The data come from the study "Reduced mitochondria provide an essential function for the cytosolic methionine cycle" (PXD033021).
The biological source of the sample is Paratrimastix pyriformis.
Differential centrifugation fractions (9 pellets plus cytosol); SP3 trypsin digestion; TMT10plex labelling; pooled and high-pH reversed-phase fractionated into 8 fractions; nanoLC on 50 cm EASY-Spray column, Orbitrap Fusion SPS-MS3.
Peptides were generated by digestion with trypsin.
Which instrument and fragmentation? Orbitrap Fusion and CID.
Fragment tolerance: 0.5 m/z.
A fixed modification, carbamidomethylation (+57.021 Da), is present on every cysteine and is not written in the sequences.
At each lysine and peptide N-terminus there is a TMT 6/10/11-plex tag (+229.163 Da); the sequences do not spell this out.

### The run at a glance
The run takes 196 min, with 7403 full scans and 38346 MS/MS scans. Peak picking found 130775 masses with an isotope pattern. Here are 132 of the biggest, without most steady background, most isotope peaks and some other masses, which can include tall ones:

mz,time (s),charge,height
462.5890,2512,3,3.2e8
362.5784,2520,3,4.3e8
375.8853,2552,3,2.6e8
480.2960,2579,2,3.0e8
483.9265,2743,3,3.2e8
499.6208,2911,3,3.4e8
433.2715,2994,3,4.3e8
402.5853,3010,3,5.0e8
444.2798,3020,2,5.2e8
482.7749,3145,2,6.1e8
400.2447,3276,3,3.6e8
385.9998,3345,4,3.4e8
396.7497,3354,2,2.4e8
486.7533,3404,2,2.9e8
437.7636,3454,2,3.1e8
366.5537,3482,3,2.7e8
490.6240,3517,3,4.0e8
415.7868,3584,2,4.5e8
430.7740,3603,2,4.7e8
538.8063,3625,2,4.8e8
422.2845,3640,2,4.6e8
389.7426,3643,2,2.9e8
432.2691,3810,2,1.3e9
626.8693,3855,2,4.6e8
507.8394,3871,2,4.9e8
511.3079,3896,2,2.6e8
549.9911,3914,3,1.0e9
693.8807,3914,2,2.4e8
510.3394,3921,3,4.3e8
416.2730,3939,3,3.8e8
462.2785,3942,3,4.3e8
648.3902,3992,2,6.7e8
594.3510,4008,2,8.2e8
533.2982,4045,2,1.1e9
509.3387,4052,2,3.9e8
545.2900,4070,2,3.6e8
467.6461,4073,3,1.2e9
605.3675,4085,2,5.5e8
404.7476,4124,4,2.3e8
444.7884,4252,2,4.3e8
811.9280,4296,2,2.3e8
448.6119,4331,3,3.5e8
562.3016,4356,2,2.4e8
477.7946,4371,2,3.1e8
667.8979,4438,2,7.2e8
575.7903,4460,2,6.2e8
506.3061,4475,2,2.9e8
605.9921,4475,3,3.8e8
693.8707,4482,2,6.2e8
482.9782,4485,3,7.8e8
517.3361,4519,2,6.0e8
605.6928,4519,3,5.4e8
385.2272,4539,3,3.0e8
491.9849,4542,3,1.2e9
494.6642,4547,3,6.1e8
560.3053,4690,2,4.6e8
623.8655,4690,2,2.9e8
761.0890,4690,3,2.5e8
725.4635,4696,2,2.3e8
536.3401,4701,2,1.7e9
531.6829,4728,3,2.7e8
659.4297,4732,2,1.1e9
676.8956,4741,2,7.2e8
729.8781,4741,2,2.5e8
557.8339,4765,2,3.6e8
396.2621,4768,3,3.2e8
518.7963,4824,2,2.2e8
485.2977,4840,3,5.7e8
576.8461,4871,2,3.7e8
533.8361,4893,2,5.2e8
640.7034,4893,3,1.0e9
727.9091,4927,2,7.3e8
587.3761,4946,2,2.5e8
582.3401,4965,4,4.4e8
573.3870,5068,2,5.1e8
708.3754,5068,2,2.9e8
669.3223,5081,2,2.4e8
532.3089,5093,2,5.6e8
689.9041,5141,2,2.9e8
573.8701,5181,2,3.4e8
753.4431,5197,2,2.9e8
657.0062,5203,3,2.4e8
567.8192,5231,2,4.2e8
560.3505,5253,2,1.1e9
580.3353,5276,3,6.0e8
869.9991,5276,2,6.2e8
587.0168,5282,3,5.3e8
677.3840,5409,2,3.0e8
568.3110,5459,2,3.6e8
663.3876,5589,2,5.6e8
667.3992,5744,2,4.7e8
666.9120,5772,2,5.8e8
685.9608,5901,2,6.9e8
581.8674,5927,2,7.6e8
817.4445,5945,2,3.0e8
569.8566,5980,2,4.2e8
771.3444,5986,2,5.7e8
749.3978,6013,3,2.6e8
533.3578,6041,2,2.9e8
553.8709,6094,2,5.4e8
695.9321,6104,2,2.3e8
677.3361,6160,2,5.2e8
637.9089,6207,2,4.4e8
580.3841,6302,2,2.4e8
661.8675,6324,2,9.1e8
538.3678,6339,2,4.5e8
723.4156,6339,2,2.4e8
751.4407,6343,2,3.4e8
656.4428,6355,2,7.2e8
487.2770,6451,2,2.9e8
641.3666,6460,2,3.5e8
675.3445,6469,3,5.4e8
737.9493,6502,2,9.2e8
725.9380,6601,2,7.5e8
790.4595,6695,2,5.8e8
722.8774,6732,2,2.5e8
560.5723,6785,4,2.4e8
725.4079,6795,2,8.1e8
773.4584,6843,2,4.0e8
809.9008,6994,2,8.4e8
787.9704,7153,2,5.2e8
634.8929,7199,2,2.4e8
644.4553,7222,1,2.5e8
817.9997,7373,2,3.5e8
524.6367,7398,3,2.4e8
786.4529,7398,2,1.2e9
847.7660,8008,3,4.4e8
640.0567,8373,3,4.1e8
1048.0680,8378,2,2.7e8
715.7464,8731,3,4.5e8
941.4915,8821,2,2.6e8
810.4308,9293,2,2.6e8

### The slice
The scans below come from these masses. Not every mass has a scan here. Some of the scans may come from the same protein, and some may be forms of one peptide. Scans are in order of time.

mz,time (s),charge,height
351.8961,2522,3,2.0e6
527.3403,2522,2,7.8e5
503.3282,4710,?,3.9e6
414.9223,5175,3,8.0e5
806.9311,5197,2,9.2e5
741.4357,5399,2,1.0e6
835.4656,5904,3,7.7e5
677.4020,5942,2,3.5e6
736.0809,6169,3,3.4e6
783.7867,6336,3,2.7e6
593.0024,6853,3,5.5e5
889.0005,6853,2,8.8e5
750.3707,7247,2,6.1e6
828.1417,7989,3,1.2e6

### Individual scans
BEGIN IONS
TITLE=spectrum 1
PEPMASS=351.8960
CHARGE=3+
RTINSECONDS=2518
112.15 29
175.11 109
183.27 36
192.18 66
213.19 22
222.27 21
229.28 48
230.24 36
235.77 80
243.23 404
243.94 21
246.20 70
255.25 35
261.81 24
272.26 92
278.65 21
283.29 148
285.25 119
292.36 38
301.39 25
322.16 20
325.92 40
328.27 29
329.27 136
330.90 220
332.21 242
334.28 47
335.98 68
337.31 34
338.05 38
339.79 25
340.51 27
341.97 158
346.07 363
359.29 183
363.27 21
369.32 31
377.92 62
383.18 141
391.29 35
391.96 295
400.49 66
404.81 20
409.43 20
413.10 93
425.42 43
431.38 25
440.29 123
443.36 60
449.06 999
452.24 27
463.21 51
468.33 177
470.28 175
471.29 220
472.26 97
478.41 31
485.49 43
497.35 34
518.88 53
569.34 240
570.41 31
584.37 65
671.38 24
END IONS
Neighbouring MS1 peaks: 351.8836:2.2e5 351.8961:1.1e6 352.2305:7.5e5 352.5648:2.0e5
Fragment ions: 243.23 b2++; 346.07 p-H2O+++; 391.96 b5++; 569.34 y5; 359.29 y3; 468.33 b2-NH3; 329.27 b1; 440.29 b6++; 285.25 y5++; 175.11 y1; 272.26 y2; 570.41 y5 isotope; 363.27 y6++
Putative peptide: VRPLSPR
Confidence: confident, 99%
Source protein: Uncharacterized protein (PAPYR_4075, A0ABQ8UR23)

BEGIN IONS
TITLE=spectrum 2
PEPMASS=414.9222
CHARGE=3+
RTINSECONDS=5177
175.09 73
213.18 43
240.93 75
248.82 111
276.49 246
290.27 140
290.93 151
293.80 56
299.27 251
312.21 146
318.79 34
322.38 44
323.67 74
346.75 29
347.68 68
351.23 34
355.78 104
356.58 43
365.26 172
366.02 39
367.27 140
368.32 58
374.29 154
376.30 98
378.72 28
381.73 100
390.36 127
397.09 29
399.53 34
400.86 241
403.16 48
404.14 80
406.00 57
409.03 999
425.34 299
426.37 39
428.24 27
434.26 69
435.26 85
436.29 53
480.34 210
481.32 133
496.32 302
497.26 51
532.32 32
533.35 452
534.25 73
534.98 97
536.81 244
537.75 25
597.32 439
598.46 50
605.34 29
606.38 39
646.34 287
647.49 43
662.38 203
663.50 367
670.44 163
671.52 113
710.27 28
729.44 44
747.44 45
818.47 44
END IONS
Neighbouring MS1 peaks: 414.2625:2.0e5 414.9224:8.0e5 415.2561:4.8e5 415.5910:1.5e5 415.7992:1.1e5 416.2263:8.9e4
Fragment ions: 409.03 p-H2O+++; 533.35 b3; 597.32 y5; 496.32 y4; 425.34 y3; 646.34 b4; 299.27 y5++; 400.86 b6-H2O++; 365.26 b5-H2O++; 374.29 b5++; 312.21 y2; 290.27 y5-H2O++; 248.82 y4++; 355.78 y6++; 534.98 b8++; 534.25 b3 isotope; 175.09 y1; 434.26 b2; 497.26 y4 isotope; 598.46 y5 isotope; 747.44 b5; 729.44 b5-H2O; 818.47 b6; 213.18 y3++; 647.49 b4 isotope; 426.37 y3 isotope
Putative peptide: GFVLTALHR
Confidence: confident, 99%
Source protein: Non-specific serine/threonine protein kinase (PAPYR_10880, A0ABQ8UAS8)

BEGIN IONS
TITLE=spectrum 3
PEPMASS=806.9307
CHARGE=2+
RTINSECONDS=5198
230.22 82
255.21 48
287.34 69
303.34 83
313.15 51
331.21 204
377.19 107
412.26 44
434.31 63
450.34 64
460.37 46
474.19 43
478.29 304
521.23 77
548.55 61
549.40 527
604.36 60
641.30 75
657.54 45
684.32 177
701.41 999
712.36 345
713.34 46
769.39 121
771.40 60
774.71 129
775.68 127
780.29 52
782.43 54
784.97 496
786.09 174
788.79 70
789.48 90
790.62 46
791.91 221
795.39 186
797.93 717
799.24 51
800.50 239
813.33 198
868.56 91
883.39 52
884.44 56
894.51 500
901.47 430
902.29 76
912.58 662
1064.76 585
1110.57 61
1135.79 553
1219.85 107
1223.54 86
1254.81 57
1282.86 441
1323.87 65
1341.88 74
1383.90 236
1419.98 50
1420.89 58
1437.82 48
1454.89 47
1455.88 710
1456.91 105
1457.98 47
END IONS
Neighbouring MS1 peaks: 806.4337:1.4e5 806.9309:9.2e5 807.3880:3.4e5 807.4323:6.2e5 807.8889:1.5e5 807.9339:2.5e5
Fragment ions: 701.41 y7; 797.93 p-H2O++; 912.58 b6; 1064.76 y10; 1135.79 y11; 549.40 b3; 894.51 b6-H2O; 1282.86 y12; 901.47 y9; 712.36 b4; 478.29 b2; 800.50 y8; 331.21 b1; 813.33 b5; 795.39 b5-H2O; 684.32 a4 or y7-NH3; 303.34 a1; 521.23 a3; 902.29 y9 isotope; 1341.88 b11; 1323.87 b11-H2O; 450.34 a2; 1110.57 b8; 604.36 y6; 1420.89 b12-H2O; 1254.81 b10; 782.43 y8-H2O; 883.39 y9-H2O; 255.21 y2-NH3; 460.37 b2-H2O; 713.34 b4 isotope
Putative peptide: TFAYTVPTGSSPR
Confidence: confident, 99%
Source protein: Uncharacterized protein (PAPYR_4075, A0ABQ8UR23)

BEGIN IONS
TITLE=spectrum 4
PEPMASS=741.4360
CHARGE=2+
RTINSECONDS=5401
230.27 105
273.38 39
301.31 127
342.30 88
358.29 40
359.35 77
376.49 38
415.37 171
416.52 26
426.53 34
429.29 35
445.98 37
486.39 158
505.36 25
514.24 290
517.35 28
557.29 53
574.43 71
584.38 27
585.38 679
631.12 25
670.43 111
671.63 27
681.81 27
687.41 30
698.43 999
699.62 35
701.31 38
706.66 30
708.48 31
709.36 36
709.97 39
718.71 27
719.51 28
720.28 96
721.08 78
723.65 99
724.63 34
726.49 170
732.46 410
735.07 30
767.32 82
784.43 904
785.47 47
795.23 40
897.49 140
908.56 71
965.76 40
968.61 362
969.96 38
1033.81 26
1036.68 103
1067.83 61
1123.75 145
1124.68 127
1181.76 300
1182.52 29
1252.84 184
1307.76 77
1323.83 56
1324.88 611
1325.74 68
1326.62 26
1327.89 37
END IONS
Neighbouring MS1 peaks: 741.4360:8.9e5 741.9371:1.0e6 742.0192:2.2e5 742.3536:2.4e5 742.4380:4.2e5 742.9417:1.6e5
Fragment ions: 698.43 b6; 784.43 y8; 585.38 b5; 732.46 p-H2O++; 968.61 y10; 1181.76 y13; 514.24 b4; 415.37 b3; 486.39 a4; 1123.75 b11; 897.49 y9; 301.31 b1; 1124.68 y12; 670.43 y7-NH3 or a6; 1036.68 b10; 342.30 y3-NH3; 1307.76 b13; 359.35 y3; 574.43 y6; 908.56 b8; 785.47 y8 isotope; 965.76 b9; 358.29 b2; 273.38 a1; 429.29 y4-NH3; 699.62 b6 isotope; 687.41 y7; 517.35 y5; 416.52 b3 isotope
Putative peptide: AGGVAIPLGASPSR
Confidence: confident, 99%
Source protein: Uncharacterized protein (PAPYR_4075, A0ABQ8UR23)

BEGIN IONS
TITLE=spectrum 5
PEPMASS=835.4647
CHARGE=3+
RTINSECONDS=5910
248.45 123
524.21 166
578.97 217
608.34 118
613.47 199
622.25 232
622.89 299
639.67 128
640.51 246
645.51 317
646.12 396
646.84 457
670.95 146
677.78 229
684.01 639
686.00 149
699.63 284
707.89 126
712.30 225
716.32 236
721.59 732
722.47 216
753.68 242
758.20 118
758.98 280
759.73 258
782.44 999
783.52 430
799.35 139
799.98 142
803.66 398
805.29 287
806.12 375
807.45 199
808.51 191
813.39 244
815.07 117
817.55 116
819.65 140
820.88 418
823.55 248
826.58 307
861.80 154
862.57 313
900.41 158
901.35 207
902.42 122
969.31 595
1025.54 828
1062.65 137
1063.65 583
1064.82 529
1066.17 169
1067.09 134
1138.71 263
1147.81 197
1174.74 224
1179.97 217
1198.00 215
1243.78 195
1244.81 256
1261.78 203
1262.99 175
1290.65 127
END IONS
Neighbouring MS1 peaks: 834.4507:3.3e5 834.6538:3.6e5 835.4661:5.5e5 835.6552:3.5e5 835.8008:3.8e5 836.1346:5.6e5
Fragment ions: 782.44 y8; 721.59 b12++; 1063.65 y11; 783.52 y8 isotope; 1138.71 b9-H2O; 823.55 b6-H2O or y17-H2O++; 622.25 b10++ or y13-H2O++; 578.97 b9++; 1261.78 y13; 1243.78 b10; 670.95 b11++
Putative peptide: SSRPALPFASPTPAIPAGSTPPR
Confidence: possible, 50%
Source protein: Uncharacterized protein (PAPYR_4075, A0ABQ8UR23), if the peptide is right

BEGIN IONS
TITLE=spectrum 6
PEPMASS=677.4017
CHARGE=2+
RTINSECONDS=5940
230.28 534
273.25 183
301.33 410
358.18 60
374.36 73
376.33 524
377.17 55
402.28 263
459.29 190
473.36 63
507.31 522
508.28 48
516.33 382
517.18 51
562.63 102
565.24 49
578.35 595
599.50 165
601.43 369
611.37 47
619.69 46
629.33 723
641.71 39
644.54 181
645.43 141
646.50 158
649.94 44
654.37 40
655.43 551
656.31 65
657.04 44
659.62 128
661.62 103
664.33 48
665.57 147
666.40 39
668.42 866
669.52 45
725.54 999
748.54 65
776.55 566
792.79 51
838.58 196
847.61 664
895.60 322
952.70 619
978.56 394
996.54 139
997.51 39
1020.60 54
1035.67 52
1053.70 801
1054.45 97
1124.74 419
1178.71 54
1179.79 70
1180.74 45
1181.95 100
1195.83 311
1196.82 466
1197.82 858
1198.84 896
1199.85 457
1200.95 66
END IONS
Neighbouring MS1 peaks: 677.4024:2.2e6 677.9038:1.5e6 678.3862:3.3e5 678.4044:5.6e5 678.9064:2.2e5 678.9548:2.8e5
Fragment ions: 725.54 y4; 668.42 p-H2O++; 1053.70 y8; 629.33 b5; 847.61 b7; 952.70 y7; 578.35 y3; 776.55 b6; 376.33 y1; 507.31 y2; 301.33 b1; 978.56 b8; 516.33 b4; 895.60 y6; 402.28 b2; 838.58 y5; 459.29 b3; 273.25 a1; 374.36 a2; 748.54 a6; 377.17 y1 isotope; 1035.67 y8-H2O; 517.18 b4 isotope; 508.28 y2 isotope; 611.37 b5-H2O
Putative peptide: ATGGIFAMK
Confidence: confident, 99%
Source protein: Non-specific serine/threonine protein kinase (PAPYR_10880, A0ABQ8UAS8)

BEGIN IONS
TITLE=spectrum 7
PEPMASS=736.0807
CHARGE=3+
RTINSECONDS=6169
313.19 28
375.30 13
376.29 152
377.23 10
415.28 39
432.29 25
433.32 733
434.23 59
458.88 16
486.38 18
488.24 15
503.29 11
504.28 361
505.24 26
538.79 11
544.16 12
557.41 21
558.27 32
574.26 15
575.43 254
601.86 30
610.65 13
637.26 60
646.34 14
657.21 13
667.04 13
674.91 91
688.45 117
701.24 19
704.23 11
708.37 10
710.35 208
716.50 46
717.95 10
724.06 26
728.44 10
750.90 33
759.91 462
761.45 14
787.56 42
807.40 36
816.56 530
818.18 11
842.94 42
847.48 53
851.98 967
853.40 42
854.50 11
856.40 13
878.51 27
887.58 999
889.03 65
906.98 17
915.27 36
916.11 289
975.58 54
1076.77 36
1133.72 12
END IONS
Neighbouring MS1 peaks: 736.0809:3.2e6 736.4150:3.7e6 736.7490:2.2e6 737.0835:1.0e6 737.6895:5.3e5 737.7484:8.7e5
Fragment ions: 887.58 b19++; 851.98 b18++; 433.32 y2; 816.56 b17++; 759.91 b16++; 504.28 y3; 916.11 b20++; 575.43 y4; 710.35 b15++; 376.29 y1; 688.45 y5; 674.91 b14++; 434.23 y2 isotope; 975.58 b9; 847.48 b7; 716.50 b6; 787.56 y6; 842.94 b18-H2O++; 415.28 y2-H2O; 807.40 b17-H2O++; 750.90 b16-H2O++; 601.86 b12-H2O++; 878.51 b19-H2O++; 505.24 y3 isotope; 377.23 y1 isotope
Putative peptide: AASGTVMGATGSAGAVLAAGK
Confidence: confident, 99%
Source protein: protein-tyrosine-phosphatase (PAPYR_3246, A0ABQ8UN49)

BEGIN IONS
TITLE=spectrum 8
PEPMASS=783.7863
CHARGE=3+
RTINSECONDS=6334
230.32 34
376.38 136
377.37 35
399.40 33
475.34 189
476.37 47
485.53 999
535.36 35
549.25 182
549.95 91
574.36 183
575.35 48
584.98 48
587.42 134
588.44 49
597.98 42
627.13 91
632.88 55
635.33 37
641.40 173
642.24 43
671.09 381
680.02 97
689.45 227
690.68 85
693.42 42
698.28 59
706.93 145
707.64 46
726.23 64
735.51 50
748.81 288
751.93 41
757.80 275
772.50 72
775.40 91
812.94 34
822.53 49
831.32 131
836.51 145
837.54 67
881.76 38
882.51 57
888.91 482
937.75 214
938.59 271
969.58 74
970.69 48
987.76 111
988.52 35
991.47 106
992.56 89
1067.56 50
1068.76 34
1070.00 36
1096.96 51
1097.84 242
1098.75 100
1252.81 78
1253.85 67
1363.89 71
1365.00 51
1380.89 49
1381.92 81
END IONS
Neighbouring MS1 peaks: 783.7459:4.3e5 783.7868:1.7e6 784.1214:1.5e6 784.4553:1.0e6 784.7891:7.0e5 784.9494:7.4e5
Fragment ions: 485.53 b5++; 888.91 b12++; 757.80 b10++; 689.45 y4; 937.75 y6 or b13++; 475.34 y2; 574.36 y3; 549.25 b6++; 641.40 b8++; 836.51 y5; 706.93 b9++; 376.38 y1; 587.42 b1; 831.32 b11++; 987.76 b14++; 627.13 y9++; 1252.81 y9; 969.58 b5; 1253.85 y9 isotope; 1380.89 y10; 588.44 b1 isotope; 970.69 b5 isotope; 575.35 y3 isotope; 476.37 y2 isotope; 597.98 b7++; 377.37 y1 isotope; 399.40 b3++
Putative peptide: KPLGDQPSMTFDVVK
Confidence: confident, 99%
Source protein: Non-specific serine/threonine protein kinase (PAPYR_10880, A0ABQ8UAS8)

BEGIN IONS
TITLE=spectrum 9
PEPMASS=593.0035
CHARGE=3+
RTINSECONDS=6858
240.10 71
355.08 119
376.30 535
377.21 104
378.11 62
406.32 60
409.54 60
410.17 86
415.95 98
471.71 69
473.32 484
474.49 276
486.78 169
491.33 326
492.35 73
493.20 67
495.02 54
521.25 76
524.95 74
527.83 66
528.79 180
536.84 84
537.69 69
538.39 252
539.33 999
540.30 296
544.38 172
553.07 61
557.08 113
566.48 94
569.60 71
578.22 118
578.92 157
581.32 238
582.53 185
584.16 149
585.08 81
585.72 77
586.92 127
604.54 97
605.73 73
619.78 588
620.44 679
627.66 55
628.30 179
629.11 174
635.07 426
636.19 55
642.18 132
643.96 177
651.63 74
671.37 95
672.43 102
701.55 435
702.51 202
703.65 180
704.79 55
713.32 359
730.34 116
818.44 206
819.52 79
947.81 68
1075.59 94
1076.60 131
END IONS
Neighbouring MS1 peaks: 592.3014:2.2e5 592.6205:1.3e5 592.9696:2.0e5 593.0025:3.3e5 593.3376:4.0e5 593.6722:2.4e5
Fragment ions: 539.33 y2; 619.78 b8++; 376.30 y1; 701.55 b9++; 538.39 b7++; 818.44 b5; 377.21 y1 isotope; 415.95 y4++; 671.37 b4; 1075.59 b7; 410.17 b5++; 819.52 b5 isotope; 521.25 y2-H2O
Putative peptide: QVTLFEQYYK
Confidence: confident, 99%
Source protein: protein-tyrosine-phosphatase (PAPYR_3246, A0ABQ8UN49)

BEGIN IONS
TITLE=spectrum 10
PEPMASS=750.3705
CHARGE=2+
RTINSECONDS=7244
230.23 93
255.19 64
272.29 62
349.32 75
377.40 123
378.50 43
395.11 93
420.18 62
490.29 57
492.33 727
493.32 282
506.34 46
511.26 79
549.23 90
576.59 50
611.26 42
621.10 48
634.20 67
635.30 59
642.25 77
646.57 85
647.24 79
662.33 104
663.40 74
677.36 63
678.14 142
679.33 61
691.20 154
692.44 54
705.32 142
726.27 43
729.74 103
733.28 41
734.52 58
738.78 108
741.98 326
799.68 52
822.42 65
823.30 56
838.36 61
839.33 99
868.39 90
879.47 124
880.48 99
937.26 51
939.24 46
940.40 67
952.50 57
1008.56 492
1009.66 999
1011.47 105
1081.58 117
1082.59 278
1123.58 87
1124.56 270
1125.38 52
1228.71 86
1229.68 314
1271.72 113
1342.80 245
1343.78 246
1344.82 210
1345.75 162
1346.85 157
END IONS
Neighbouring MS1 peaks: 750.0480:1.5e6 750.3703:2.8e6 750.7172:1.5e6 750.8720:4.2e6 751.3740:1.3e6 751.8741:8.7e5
Fragment ions: 492.33 b2; 1008.56 y9; 493.32 b2 isotope; 879.47 b6; 377.40 b1; 1081.58 b8; 662.33 b4; 549.23 b3; 1123.58 y10; 1228.71 b9; 349.32 a1; 822.42 b5; 255.19 y2-NH3; 272.29 y2; 838.36 y7; 490.29 y4; 378.50 b1 isotope
Putative peptide: FDGICGMAFPR
Confidence: confident, 99%
Source protein: Cathepsin D (PAPYR_3404, A0ABQ8US88)

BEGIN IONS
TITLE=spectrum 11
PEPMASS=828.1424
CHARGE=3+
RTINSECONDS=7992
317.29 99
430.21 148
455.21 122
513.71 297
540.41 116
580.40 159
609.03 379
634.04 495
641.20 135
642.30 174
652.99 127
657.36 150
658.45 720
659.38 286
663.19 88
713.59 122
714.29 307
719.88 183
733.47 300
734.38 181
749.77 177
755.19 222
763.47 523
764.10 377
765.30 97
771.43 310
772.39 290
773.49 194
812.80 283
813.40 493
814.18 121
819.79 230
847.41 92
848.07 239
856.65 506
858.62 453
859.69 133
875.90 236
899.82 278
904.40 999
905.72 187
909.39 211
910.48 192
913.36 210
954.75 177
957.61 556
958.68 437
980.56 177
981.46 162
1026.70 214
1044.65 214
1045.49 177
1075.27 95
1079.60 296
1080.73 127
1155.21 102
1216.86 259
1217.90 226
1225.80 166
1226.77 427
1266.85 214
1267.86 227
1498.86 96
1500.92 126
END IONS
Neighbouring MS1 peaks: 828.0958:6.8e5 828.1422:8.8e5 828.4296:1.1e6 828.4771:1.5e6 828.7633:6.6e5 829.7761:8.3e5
Fragment ions: 658.45 y5; 957.61 y8; 763.47 b13++; 856.65 b15++; 634.04 y11++; 813.40 b14++; 858.62 y7; 609.03 b10++; 771.43 y6; 714.29 b12++; 733.47 b5; 659.38 y5 isotope; 1216.86 b10; 875.90 y16++; 1217.90 b10 isotope; 1266.85 y11; 913.36 b16++; 734.38 b5 isotope; 657.36 b11++; 430.21 y3-H2O or y7++; 859.69 y7 isotope
Putative peptide: HPVAVPGEAEPLVVSLPLLCR
Confidence: probable, 90%
Source protein: protein-tyrosine-phosphatase (PAPYR_3246, A0ABQ8UN49)

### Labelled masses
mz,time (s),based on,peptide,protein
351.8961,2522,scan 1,VRPLSPR,Uncharacterized protein (A0ABQ8UR23)
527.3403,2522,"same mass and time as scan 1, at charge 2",VRPLSPR,Uncharacterized protein (A0ABQ8UR23)
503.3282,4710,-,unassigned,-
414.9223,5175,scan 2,GFVLTALHR,Non-specific serine/threonine protein kinase (A0ABQ8UAS8)
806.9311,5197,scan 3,TFAYTVPTGSSPR,Uncharacterized protein (A0ABQ8UR23)
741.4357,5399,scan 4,AGGVAIPLGASPSR,Uncharacterized protein (A0ABQ8UR23)
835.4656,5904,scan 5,SSRPALPFASPTPAIPAGSTPPR (uncertain),"Uncharacterized protein (A0ABQ8UR23), if the peptide is right"
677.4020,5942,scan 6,ATGGIFAMK,Non-specific serine/threonine protein kinase (A0ABQ8UAS8)
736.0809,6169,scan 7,AASGTVMGATGSAGAVLAAGK,protein-tyrosine-phosphatase (A0ABQ8UN49)
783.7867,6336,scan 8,KPLGDQPSMTFDVVK,Non-specific serine/threonine protein kinase (A0ABQ8UAS8)
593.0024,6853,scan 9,QVTLFEQYYK,protein-tyrosine-phosphatase (A0ABQ8UN49)
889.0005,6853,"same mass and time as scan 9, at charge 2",QVTLFEQYYK,protein-tyrosine-phosphatase (A0ABQ8UN49)
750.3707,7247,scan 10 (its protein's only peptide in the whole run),FDGICGMAFPR,Cathepsin D (A0ABQ8US88) (rests on one peptide)
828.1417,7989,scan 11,HPVAVPGEAEPLVVSLPLLCR,protein-tyrosine-phosphatase (A0ABQ8UN49)

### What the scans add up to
- Scans 1, 3 and 4: 3 peptides of Uncharacterized protein (PAPYR_4075, A0ABQ8UR23). These scans cover residues 119-131, 523-536 and 644-650 of its 777 residues. Scan 5 may belong here too.
- Scans 2, 6 and 8: 3 peptides of Non-specific serine/threonine protein kinase (PAPYR_10880, A0ABQ8UAS8). These scans cover residues 40-54, 102-110 and 219-227 of its 553 residues.
- Scans 7, 9 and 11: 3 peptides of protein-tyrosine-phosphatase (PAPYR_3246, A0ABQ8UN49). These scans cover residues 620-629, 1048-1068 and 1555-1575 of its 1615 residues.